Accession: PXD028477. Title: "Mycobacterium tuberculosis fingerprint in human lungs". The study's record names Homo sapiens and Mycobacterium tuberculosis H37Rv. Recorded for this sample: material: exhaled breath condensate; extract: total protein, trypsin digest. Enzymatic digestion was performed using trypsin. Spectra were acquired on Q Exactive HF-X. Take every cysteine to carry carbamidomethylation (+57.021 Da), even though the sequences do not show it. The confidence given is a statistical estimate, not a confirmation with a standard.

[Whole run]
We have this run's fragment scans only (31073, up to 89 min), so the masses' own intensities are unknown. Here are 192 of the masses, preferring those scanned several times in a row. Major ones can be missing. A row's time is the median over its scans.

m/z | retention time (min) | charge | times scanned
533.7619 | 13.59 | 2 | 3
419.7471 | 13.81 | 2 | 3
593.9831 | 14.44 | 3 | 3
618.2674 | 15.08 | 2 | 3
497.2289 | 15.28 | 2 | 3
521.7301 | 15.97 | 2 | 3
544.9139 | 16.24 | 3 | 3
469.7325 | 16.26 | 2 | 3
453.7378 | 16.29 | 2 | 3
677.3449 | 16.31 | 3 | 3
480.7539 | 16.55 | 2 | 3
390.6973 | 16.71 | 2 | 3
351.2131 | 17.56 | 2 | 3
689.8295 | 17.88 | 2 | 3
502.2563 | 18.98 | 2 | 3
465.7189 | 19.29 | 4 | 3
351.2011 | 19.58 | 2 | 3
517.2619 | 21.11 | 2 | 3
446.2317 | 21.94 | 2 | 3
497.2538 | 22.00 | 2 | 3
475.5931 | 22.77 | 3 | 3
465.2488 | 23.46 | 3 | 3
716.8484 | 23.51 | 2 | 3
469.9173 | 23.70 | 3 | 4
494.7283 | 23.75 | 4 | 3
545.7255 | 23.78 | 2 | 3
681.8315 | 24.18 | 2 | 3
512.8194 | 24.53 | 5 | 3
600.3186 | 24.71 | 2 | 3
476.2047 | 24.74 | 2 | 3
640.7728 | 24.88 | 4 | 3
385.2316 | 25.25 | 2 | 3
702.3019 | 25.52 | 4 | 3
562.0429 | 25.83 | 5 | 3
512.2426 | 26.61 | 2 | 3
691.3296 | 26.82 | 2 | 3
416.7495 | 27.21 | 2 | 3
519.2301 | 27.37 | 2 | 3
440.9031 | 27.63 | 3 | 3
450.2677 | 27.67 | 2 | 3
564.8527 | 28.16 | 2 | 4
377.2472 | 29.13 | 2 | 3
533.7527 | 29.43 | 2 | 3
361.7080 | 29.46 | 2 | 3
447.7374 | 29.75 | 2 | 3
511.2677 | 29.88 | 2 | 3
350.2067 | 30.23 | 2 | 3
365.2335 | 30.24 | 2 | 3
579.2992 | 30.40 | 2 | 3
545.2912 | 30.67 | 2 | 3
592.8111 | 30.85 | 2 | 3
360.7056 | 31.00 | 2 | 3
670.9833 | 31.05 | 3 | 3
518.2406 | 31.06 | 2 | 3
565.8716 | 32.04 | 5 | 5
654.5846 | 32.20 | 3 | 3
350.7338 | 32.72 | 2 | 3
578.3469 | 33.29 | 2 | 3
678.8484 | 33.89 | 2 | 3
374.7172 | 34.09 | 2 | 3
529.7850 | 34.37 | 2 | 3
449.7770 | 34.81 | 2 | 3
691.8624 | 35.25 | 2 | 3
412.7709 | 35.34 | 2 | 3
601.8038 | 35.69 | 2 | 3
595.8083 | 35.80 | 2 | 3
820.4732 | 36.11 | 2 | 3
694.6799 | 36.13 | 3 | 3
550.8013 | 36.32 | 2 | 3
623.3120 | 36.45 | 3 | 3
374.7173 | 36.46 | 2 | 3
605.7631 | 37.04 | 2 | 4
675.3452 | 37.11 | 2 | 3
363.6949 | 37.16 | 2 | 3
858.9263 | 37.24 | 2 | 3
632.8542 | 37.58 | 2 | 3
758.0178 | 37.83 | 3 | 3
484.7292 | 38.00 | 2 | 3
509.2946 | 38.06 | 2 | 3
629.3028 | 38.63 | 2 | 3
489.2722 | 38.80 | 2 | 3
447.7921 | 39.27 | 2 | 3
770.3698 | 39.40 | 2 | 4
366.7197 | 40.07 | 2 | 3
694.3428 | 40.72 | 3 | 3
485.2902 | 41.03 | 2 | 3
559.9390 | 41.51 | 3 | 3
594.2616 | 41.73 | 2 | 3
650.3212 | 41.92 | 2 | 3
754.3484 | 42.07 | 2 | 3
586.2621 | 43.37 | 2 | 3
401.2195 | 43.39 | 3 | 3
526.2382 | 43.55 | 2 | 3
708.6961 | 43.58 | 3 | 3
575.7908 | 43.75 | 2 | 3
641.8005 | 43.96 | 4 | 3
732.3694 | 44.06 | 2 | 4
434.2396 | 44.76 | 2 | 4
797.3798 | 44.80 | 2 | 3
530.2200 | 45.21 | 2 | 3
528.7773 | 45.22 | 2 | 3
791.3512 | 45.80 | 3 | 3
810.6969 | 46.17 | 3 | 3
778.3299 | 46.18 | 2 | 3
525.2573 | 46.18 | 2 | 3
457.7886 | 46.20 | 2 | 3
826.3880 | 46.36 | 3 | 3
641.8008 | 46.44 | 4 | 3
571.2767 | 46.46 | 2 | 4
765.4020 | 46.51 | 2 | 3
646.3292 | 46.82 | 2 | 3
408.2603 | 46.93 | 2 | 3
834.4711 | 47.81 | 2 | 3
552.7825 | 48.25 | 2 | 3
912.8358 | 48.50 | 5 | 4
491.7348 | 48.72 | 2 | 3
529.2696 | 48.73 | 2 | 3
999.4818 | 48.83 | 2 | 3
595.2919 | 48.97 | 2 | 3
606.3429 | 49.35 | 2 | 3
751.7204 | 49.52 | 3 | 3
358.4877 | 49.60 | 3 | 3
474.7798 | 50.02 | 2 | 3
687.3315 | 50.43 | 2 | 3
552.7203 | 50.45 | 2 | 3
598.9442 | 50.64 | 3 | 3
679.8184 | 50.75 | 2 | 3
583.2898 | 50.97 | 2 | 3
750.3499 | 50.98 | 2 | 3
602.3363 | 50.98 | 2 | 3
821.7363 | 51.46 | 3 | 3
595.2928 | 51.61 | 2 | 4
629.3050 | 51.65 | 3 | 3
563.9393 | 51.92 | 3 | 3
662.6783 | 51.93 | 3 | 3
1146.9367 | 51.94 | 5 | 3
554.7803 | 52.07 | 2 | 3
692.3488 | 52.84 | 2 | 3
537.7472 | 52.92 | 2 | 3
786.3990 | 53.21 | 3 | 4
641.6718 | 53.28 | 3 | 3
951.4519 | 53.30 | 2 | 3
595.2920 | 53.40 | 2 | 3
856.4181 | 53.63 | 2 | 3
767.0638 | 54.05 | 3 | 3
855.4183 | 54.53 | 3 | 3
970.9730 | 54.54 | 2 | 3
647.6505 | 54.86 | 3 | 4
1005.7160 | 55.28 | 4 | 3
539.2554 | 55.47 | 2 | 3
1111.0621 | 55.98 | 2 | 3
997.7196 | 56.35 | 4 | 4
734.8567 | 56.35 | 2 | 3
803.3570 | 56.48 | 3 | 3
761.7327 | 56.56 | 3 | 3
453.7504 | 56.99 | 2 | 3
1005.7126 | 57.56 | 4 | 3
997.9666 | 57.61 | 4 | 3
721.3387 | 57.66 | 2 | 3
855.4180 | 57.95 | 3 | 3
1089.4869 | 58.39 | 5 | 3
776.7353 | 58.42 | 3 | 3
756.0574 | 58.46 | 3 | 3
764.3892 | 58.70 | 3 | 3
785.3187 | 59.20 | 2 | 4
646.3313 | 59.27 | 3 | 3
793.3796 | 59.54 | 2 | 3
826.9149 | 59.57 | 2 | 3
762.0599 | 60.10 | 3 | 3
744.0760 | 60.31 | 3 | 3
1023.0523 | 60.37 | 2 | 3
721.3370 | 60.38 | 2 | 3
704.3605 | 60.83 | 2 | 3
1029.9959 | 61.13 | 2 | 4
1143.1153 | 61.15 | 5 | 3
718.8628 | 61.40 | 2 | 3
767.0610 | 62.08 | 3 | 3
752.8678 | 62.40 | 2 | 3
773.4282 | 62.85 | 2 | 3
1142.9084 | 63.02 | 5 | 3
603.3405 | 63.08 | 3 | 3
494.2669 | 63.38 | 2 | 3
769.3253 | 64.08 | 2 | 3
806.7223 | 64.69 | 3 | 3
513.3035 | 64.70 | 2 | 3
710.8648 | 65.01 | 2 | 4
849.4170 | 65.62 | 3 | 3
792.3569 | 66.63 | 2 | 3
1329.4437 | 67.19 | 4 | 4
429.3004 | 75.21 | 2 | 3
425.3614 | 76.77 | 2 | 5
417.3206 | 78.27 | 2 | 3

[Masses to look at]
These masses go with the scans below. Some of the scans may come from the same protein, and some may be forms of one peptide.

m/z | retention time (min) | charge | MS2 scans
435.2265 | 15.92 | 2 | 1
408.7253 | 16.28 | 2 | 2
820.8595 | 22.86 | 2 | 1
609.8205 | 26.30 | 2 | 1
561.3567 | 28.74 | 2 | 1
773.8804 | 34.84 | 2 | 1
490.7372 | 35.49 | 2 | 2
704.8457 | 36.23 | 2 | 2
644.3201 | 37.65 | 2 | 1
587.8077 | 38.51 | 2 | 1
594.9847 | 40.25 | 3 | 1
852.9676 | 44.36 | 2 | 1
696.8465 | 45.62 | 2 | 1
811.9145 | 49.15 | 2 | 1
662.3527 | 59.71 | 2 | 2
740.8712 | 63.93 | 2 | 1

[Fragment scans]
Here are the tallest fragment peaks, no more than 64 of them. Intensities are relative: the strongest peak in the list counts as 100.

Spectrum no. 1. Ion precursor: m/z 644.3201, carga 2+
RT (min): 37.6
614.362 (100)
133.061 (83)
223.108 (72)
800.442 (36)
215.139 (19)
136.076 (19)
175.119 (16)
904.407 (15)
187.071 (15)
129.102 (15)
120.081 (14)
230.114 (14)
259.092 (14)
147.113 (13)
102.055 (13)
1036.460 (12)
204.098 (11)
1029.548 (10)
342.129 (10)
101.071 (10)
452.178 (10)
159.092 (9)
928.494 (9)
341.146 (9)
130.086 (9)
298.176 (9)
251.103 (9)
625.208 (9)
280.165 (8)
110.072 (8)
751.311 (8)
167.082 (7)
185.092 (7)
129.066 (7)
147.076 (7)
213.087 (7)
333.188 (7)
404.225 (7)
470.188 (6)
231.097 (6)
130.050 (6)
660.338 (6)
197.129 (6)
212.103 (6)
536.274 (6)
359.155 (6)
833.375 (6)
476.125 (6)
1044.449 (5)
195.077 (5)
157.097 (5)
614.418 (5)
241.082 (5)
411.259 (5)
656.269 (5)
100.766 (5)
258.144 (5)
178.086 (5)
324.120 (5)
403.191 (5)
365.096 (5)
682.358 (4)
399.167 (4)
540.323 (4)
Best hit: EETQWPLAGTR - 99%
From: Conserved protein (Rv1215c, O05316, Mycobacterium tuberculosis)
Peak annotations:
ion	m/z
y1	175.12
y3	333.19
y4	404.23
y6	614.36
y7	800.44
y8	928.49
y9	1029.55
b2	259.09
b2-18	241.08
b3-18	342.13
b4-18	470.19
b5-18	656.27
a1	102.06
a2	231.10
internal AGT-18	212.10
internal AGT	230.11
internal ETQ-18	341.15
internal ETQ	359.16
Q immonium	101.07
W immonium	159.09

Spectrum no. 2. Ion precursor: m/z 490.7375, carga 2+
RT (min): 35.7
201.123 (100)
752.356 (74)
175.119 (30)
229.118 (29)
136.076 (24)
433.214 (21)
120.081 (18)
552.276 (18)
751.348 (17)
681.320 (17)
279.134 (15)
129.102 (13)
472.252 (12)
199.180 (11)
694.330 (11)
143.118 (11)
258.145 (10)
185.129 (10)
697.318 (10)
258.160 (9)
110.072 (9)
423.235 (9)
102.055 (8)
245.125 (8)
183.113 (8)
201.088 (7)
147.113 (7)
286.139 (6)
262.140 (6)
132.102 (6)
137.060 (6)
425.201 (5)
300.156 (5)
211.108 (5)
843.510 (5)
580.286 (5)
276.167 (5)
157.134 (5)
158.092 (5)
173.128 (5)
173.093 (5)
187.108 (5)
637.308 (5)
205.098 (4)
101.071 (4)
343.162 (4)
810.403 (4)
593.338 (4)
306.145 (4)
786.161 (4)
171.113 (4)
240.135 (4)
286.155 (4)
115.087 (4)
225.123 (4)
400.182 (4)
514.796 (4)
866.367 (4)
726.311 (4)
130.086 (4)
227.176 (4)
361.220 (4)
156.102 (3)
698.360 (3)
Best hit: DIAEEFTR - 99%
From: Putative succinate-semialdehyde dehydrogenase [NADP(+)] 2 (gabD2, P9WNX7, Mycobacterium tuberculosis)
Peak annotations:
ion	m/z
y1	175.12
y2	276.17
y3	423.24
y4	552.28
y5	681.32
y6	752.36
b2	229.12
b3	300.16
y1-17	158.09
b2-18	211.11
a2	201.12
internal IA-28	157.13
internal AE-28	173.09
internal IA	185.13
internal AE	201.09
E immonium	102.06
F immonium	120.08

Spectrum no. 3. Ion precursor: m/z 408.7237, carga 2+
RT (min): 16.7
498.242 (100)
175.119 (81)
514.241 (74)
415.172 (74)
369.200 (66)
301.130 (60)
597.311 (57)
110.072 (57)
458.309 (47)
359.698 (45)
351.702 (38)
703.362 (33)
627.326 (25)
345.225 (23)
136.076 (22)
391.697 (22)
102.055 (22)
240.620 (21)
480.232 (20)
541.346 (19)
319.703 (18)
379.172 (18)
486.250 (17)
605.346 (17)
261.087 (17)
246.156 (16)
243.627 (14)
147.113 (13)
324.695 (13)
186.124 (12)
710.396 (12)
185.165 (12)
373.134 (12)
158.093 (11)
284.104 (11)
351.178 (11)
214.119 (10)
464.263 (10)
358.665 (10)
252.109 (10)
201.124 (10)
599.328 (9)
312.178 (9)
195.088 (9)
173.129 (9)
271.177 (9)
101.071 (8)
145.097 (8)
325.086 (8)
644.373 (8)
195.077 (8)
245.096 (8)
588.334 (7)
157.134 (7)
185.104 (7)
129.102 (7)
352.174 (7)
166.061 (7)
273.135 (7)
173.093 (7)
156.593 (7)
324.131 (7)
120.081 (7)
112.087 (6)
Best hit: NPM[Oxidation]IVAR - 99%
From: Putative succinate-semialdehyde dehydrogenase [NADP(+)] 2 (gabD2, P9WNX7, Mycobacterium tuberculosis)
Peak annotations:
ion	m/z
y1	175.12
y2	246.16
y3	345.23
y4	458.31
y5	605.35
y6(2+)	351.70
y1-17	158.09
y5-64	541.35
y6-64(2+)	319.70
b2-17	195.08
R-17 immonium	112.09

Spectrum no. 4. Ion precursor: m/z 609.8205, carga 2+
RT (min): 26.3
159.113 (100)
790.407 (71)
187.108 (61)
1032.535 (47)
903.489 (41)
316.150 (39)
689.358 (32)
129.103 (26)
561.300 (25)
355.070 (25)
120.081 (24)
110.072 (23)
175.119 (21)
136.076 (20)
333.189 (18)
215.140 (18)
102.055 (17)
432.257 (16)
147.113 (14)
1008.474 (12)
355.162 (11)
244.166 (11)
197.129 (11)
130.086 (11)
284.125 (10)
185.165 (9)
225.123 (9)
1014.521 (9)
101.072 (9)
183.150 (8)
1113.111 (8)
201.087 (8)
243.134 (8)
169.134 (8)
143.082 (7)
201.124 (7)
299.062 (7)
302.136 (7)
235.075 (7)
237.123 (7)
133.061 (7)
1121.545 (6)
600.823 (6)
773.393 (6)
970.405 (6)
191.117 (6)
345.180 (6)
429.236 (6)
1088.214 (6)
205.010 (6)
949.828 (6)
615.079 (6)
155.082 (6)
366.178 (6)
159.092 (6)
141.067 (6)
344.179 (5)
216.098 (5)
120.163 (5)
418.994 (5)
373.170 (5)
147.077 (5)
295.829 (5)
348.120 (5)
Best hit: SVELTQEVSAR - 99%
From: Conserved protein (Rv3369, O50398, Mycobacterium tuberculosis)
Peak annotations:
ion	m/z
y1	175.12
y3	333.19
y4	432.26
y5	561.30
y6	689.36
y6(2+)	345.18
y7	790.41
y8	903.49
y9	1032.54
b2	187.11
b3	316.15
b4	429.24
y9-18	1014.52
a2	159.11
internal LT-18	197.13
internal LT	215.14
internal EL-18	225.12
internal EL	243.13
Q immonium	101.07
E immonium	102.06

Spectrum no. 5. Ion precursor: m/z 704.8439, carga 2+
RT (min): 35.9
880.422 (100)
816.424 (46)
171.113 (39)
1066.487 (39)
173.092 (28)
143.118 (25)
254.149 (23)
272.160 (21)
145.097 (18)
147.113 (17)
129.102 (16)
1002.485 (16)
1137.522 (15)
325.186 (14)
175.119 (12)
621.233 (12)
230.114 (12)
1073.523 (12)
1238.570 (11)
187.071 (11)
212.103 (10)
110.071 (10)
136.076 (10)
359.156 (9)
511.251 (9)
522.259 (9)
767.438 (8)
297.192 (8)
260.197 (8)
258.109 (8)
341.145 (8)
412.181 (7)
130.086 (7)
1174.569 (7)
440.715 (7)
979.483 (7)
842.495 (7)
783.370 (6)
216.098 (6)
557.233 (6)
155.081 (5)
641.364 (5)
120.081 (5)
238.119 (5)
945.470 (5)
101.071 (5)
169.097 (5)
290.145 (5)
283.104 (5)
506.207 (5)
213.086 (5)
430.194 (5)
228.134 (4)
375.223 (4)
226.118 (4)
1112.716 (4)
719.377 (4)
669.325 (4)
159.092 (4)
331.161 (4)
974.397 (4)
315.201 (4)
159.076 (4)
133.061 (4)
Best hit: VATAGEPNFM[Oxidation]DLK - 99%
From: ESX-1 secretion-associated protein EspB (espB, P9WJD9, Mycobacterium tuberculosis)
Peak annotations:
ion	m/z
y1	147.11
y2	260.20
y3	375.22
y4	522.26
y5	669.33
y6	783.37
y7	880.42
y7(2+)	440.72
y9	1066.49
y10	1137.52
y11	1238.57
b2	171.11
b3	272.16
y1-18	129.10
y1-17	130.09
y6-64	719.38
y7-64	816.42
y8-64	945.47
y9-64	1002.49
y10-64	1073.52
y11-64	1174.57
b3-18	254.15
b4-18	325.19
b6-18	511.25
a2	143.12
internal AT-28	145.10
internal AT-18	155.08
internal GE-28	159.08
internal AT	173.09
internal GE	187.07
internal PN	212.10
internal TAG	230.11
internal AGE	258.11
internal EPN	341.15
internal TAGE	359.16
internal PNFM[Oxidation]	506.21
internal PNFM[Oxidation]D	621.23
F immonium	120.08

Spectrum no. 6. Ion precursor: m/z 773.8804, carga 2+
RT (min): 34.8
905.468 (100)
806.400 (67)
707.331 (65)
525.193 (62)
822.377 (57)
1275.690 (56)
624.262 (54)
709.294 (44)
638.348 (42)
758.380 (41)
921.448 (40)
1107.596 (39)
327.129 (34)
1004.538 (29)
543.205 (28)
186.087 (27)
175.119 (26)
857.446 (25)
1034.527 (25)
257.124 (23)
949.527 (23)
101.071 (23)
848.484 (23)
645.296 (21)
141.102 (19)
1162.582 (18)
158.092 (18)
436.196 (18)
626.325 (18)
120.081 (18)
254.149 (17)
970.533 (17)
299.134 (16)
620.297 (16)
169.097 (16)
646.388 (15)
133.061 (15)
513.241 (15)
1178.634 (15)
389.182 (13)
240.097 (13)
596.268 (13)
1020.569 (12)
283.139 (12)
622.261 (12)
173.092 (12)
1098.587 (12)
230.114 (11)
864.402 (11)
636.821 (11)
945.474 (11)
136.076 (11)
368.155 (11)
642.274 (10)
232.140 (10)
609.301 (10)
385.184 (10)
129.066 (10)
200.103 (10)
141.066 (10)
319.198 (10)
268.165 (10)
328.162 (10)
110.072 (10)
Best hit: NAAQQLVLSADNM[Oxidation]R - 90%
From: ESX-1 secretion-associated protein EspB (espB, P9WJD9, Mycobacterium tuberculosis)
Peak annotations:
ion	m/z
y1	175.12
y3	436.20
y5	622.26
y6	709.29
y7	822.38
y8	921.45
y9	1034.53
y10	1162.58
b2	186.09
b3	257.12
b4	385.18
b5	513.24
b6	626.33
y6-64	645.30
y7-64	758.38
y8-64	857.45
y9-64	970.53
y10-64	1098.59
y11-18(2+)	636.82
b3-17	240.10
b4-17	368.16
b6-17	609.30
a2	158.09
internal AQQ	328.16
Q immonium	101.07

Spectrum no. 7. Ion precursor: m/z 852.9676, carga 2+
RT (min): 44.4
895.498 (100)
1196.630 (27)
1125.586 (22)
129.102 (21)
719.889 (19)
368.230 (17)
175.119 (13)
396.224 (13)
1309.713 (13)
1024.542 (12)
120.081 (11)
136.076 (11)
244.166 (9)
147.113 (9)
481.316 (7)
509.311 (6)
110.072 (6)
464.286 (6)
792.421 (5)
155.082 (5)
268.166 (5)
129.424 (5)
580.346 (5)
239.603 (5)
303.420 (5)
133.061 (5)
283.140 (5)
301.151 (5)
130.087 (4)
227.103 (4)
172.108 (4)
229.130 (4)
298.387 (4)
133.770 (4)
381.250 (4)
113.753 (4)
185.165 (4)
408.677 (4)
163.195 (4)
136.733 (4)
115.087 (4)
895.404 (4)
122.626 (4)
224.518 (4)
Best hit: AGPGLLATEPPPTAGSIR - 90%
From: Conserved protein (Rv1215c, O05316, Mycobacterium tuberculosis)
Peak annotations:
ion	m/z
y1	175.12
y9	895.50
y10	1024.54
y11	1125.59
y12	1196.63
y13	1309.71
b4	283.14
b5	396.22
b6	509.31
b7	580.35
b9-18	792.42
a5	368.23
a6	481.32
internal GP	155.08
internal EP	227.10
internal PGL	268.17
internal PGLL	381.25

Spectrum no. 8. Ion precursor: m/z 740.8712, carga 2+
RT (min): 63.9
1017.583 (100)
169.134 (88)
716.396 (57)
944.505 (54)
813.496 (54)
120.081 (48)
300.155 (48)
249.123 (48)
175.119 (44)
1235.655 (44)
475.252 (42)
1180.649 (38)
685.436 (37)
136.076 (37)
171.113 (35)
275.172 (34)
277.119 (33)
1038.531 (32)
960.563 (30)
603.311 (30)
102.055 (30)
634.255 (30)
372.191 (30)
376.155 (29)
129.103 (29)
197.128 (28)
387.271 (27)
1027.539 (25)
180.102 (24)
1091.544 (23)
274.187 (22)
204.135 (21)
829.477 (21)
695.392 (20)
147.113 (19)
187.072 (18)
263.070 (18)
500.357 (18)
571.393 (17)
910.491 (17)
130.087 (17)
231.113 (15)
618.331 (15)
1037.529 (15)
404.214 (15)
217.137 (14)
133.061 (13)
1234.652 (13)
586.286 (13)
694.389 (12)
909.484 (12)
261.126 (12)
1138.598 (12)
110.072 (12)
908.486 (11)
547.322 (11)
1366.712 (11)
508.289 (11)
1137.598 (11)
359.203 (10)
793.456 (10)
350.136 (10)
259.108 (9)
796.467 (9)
Best hit: EFLM[Oxidation]DLLQAEAGK - 99%
From: Putative succinate-semialdehyde dehydrogenase [NADP(+)] 2 (gabD2, P9WNX7, Mycobacterium tuberculosis)
Peak annotations:
ion	m/z
y1	147.11
y2	204.14
y3	275.17
y4	404.21
y5	475.25
y6	603.31
y7	716.40
y8	829.48
y9	944.51
y10	1091.54
b2	277.12
y1-18	129.10
y1-17	130.09
y6-17	586.29
y10-64	1027.54
b2-18	259.11
b3-18	372.19
b5-18	634.26
a1	102.06
a2	249.12
internal LM[Oxidation]D	376.16
F immonium	120.08
Another precursor seems to contribute: LGEYGFQNALIVR/2 at m/z 740.40, with b2 171.11, y1 175.12, y2 274.19, b3 300.16, y3 387.27, y4 500.36, y5 571.39, y6 685.44, y7 813.50, y8 960.56, y9 1017.58, y10 1180.65, y12 1366.71

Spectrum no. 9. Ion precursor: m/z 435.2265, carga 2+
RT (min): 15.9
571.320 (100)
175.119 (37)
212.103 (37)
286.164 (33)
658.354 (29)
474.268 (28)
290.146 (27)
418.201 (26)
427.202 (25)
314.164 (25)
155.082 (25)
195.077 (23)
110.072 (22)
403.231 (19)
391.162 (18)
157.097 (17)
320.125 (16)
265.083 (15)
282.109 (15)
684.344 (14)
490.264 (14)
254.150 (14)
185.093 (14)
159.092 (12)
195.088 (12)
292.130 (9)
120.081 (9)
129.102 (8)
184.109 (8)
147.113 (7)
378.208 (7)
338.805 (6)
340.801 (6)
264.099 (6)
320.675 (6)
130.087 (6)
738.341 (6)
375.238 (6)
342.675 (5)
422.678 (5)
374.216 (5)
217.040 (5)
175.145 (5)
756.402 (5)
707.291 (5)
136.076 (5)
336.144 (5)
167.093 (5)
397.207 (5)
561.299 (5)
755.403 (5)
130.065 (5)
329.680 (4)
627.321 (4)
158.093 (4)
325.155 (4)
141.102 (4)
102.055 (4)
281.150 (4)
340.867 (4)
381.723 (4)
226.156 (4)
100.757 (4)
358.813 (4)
Best hit: NPSPALDR - 99%
From: Conserved protein (Rv1215c, O05316, Mycobacterium tuberculosis)
Peak annotations:
ion	m/z
y1	175.12
y2	290.15
y3	403.23
y4	474.27
y5	571.32
y5(2+)	286.16
y6	658.35
y6(2+)	329.68
y7	755.40
y7(2+)	378.21
b2	212.10
y1-17	158.09
y6-18(2+)	320.68
b2-17	195.08
b3-17	282.11
a2	184.11
internal PS-28	157.10
internal PS	185.09
internal PALD	397.21

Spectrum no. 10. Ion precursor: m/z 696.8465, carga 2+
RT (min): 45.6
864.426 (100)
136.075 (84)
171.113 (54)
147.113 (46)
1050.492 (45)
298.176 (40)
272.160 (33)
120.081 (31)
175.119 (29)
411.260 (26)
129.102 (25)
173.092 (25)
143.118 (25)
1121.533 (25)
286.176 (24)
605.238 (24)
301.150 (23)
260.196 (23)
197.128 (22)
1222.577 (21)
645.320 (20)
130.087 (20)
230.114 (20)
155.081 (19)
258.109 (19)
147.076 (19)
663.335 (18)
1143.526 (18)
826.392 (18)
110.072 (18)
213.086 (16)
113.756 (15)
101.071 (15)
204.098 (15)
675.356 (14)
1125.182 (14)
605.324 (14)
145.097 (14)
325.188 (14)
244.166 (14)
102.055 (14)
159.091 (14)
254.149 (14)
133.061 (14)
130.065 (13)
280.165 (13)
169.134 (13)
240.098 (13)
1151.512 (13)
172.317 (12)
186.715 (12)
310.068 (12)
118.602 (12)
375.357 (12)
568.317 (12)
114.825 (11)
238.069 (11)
Relative to scan 5, this peptide measures about 15.99 Da lighter. The peaks in common include scan 5's b2, b3, y1 and y2. Moved by the same mass: scan 5's y7 to 864.43, y9 to 1050.49, y10 to 1121.53, y11 to 1222.58.
Best hit: VATAGEPNFMDLK - 99%
From: ESX-1 secretion-associated protein EspB (espB, P9WJD9, Mycobacterium tuberculosis)
Peak annotations:
ion	m/z
y1	147.11
y2	260.20
y7	864.43
y9	1050.49
y10	1121.53
y11	1222.58
b2	171.11
b3	272.16
y1-18	129.10
y1-17	130.09
b3-18	254.15
b4-18	325.19
a2	143.12
a3	244.17
internal TAG	230.11
internal AGE-18	240.10
internal AGE	258.11
internal ATAG	301.15
internal PNFMD	605.24
E immonium	102.06
F immonium	120.08

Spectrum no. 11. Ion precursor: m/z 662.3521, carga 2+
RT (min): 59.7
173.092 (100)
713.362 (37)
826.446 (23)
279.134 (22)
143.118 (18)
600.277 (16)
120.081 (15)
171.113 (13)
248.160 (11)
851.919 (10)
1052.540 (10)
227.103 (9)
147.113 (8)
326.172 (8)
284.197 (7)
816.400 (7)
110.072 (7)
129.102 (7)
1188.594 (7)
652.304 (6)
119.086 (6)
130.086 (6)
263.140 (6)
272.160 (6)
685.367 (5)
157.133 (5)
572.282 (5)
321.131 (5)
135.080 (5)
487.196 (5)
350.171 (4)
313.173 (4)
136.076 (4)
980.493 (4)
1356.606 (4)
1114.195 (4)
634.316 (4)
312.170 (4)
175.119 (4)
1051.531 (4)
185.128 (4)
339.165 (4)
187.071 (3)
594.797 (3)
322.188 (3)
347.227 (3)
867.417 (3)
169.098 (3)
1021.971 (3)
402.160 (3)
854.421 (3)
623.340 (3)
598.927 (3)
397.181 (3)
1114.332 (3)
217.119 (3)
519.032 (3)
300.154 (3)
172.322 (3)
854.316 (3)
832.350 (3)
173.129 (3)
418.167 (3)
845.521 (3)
Best hit: YDAHLLIPEVPG - 99%
From: Conserved protein (Rv1215c, O05316, Mycobacterium tuberculosis)
Peak annotations:
ion	m/z
y2	173.09
y3	272.16
b4	487.20
b5	600.28
b6	713.36
b7	826.45
b9	1052.54
a5	572.28
a6	685.37
internal DA	187.07
internal PE	227.10
internal AHL	322.19
internal PEV	326.17
H immonium	110.07
Y immonium	136.08
Another precursor seems to contribute: GLLAGESGIHALEDEFVTK/3 at m/z 662.68, with y1 147.11, b2 171.11, y2 248.16, b3 284.20, y3 347.23, y5 623.34, y8 980.49, y9 1051.53, y10 1188.59

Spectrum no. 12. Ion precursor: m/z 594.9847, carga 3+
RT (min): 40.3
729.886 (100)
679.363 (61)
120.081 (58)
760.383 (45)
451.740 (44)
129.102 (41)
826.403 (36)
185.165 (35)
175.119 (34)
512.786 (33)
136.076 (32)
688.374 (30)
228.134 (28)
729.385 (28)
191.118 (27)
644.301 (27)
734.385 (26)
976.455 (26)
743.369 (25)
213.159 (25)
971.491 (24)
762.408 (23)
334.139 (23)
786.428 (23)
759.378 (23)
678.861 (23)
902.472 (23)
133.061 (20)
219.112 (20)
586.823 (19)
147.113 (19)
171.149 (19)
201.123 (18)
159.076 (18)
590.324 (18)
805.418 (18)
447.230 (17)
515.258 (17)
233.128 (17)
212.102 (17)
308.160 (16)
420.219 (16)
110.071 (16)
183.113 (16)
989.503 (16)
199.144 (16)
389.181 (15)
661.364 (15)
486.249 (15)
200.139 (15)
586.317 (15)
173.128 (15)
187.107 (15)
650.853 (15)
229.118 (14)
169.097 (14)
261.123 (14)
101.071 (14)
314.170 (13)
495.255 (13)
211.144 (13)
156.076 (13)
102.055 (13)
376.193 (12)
Best hit: NPLTGQ[Deamidated]FPAAYPRPPR - 75%; none of these - 25%
From: Conserved protein (Rv1215c, O05316, Mycobacterium tuberculosis), if the peptide is right
Peak annotations:
ion	m/z
y1	175.12
y9(2+)	512.79
y10(2+)	586.32
y11(2+)	650.85
y12(2+)	679.36
y13(2+)	729.89
y14(2+)	786.43
b2	212.10
b7	759.38
b3-17	308.16
F immonium	120.08
Y immonium	136.08
y10(2+) 13C	586.82

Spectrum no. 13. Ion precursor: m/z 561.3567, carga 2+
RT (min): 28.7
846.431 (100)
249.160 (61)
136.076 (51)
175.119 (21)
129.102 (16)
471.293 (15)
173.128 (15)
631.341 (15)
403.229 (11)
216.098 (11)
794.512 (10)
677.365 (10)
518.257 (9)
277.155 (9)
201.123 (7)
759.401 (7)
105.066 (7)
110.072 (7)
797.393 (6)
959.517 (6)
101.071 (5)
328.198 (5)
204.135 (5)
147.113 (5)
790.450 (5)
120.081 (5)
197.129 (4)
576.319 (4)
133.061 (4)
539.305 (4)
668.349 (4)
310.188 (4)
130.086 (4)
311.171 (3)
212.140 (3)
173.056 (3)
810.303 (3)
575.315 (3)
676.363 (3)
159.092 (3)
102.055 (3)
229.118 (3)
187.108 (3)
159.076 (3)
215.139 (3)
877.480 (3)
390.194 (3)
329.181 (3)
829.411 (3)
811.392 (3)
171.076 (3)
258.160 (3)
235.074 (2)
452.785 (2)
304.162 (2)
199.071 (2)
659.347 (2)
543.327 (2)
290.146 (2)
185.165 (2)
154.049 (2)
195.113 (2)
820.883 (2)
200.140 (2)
Best hit: KAQPLLPGIGK - 90%
From: Putative succinate-semialdehyde dehydrogenase [NADP(+)] 2 (gabD2, P9WNX7, Mycobacterium tuberculosis)
Peak annotations:
ion	m/z
y1	147.11
y2	204.14
y5	471.29
y8	794.51
b2	200.14
b3	328.20
y1-18	129.10
y1-17	130.09
y2-17	187.11
b3-18	310.19
b3-17	311.17
Q immonium	101.07
Another precursor seems to contribute: YISQIDVER/2 at m/z 561.79, with y1 175.12, b2 277.16, y2 304.16, y3 403.23, y4 518.26, y5 631.34, y6 759.40, y7 846.43, y8 959.52

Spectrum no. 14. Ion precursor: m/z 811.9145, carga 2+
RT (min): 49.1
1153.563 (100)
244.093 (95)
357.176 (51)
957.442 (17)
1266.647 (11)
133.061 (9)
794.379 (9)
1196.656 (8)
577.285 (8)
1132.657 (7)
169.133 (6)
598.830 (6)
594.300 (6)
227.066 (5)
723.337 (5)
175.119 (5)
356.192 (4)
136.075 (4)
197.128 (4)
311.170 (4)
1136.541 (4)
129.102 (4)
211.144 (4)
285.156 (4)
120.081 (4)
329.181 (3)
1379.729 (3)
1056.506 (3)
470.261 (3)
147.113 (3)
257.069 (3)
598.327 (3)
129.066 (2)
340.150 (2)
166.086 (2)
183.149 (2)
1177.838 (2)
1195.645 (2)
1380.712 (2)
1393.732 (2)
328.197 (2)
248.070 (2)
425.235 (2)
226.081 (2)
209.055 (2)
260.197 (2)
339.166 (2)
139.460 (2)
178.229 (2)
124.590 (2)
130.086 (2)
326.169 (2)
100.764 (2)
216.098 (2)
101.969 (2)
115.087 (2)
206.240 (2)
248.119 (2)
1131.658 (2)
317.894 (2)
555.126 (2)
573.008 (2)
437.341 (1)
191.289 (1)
Best hit: DQILPVYAEYQQR - 99%
From: ESX-1 secretion-associated protein EspB (espB, P9WJD9, Mycobacterium tuberculosis)
Peak annotations:
ion	m/z
y1	175.12
y4	594.30
y5	723.34
y6	794.38
y7	957.44
y8	1056.51
y9	1153.56
y9(2+)	577.29
y10	1266.65
y11	1379.73
b2	244.09
b3	357.18
b4	470.26
y9-17	1136.54
b2-18	226.08
b2-17	227.07
b3-18	339.17
b3-17	340.15
a2	216.10
a3	329.18
internal PV-28	169.13
internal LP-28	183.15
internal PV	197.13
internal LP	211.14
Y immonium	136.08

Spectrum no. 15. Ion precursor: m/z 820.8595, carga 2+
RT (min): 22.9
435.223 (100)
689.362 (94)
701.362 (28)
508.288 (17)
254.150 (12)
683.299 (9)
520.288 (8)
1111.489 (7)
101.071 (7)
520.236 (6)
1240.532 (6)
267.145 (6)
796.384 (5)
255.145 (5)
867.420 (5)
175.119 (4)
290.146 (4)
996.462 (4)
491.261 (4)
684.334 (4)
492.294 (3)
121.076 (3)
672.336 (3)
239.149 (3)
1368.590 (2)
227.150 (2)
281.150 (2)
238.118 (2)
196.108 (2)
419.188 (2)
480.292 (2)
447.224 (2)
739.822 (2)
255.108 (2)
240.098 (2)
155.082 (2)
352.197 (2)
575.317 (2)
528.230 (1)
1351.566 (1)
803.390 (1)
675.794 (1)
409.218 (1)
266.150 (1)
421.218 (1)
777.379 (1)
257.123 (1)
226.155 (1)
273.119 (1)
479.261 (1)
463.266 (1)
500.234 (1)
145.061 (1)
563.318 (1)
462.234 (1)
Best hit: GSQQEDEALYTEDR - 99%
From: ESX-1 secretion-associated protein EspB (espB, P9WJD9, Mycobacterium tuberculosis)
Peak annotations:
ion	m/z
y1	175.12
y2	290.15
y3	419.19
y4	520.24
y5	683.30
y6	796.38
y7	867.42
y8	996.46
y9	1111.49
y10	1240.53
y11	1368.59
b2	145.06
b3	273.12
b12	1351.57
y11-18(2+)	675.79
y12-18(2+)	739.82
b3-18	255.11
Q immonium	101.07

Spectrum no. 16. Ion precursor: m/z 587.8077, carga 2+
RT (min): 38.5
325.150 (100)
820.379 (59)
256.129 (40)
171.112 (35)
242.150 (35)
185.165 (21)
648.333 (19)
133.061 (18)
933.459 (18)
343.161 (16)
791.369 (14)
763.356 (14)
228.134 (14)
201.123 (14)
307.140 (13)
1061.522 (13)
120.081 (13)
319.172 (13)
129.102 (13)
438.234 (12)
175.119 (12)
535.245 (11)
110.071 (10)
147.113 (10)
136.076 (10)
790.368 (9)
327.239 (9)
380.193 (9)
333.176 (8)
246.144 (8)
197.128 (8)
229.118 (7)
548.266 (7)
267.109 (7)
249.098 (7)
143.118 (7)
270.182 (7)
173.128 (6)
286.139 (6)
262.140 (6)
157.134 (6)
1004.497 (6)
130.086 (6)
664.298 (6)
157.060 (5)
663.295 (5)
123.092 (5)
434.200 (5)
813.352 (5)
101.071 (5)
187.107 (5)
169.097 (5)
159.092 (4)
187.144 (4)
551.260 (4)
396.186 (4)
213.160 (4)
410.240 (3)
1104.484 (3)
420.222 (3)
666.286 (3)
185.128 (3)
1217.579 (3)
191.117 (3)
Best hit: LGALGDLTDSGR - 99%
From: Bifunctional oligoribonuclease and PAP phosphatase NrnA (nrnA, P71615, Mycobacterium tuberculosis)
Peak annotations:
ion	m/z
y1	175.12
y3	319.17
y4	434.20
y5	535.25
y6	648.33
y7	763.36
y8	820.38
y9	933.46
y10	1004.50
y11	1061.52
b2	171.11
b3	242.15
a2	143.12
internal LGD	286.14

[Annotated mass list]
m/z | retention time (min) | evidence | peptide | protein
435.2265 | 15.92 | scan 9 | NPSPALDR | Conserved protein (O05316)
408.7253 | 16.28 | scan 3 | NPM[Oxidation]IVAR | gabD2
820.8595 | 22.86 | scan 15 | GSQQEDEALYTEDR | espB
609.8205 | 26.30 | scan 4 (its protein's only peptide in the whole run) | SVELTQEVSAR | Conserved protein (O50398) (rests on one peptide)
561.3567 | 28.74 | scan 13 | KAQPLLPGIGK | gabD2
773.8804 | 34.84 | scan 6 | NAAQQLVLSADNM[Oxidation]R | espB
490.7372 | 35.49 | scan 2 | DIAEEFTR | gabD2
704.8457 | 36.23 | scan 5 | VATAGEPNFM[Oxidation]DLK | espB
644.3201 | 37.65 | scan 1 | EETQWPLAGTR | Conserved protein (O05316)
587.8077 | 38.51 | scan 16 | LGALGDLTDSGR | nrnA
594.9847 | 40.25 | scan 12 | NPLTGQ[Deamidated]FPAAYPRPPR (uncertain) | Conserved protein (O05316), if the peptide is right
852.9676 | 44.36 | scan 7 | AGPGLLATEPPPTAGSIR | Conserved protein (O05316)
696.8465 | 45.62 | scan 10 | VATAGEPNFMDLK | espB
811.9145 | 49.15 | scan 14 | DQILPVYAEYQQR | espB
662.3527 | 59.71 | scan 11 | YDAHLLIPEVPG | Conserved protein (O05316)
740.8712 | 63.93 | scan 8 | EFLM[Oxidation]DLLQAEAGK | gabD2

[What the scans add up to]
- Scans 1, 7, 9 and 11: 4 peptides of Conserved protein (Rv1215c, O05316, Mycobacterium tuberculosis). These scans cover residues 4-11, 354-364, 371-388 and 550-561 of its 561 residues. Scan 12 may belong here too.
- Scans 2, 3, 8 and 13: 4 peptides of Putative succinate-semialdehyde dehydrogenase [NADP(+)] 2 (gabD2, P9WNX7, Mycobacterium tuberculosis). These scans cover residues 87-99, 130-140, 259-265 and 299-306 of its 518 residues.
- Scans 5, 6, 10, 14 and 15: 4 peptides of ESX-1 secretion-associated protein EspB (espB, P9WJD9, Mycobacterium tuberculosis). These scans cover residues 44-57, 122-134, 244-256 and 428-441 of its 460 residues.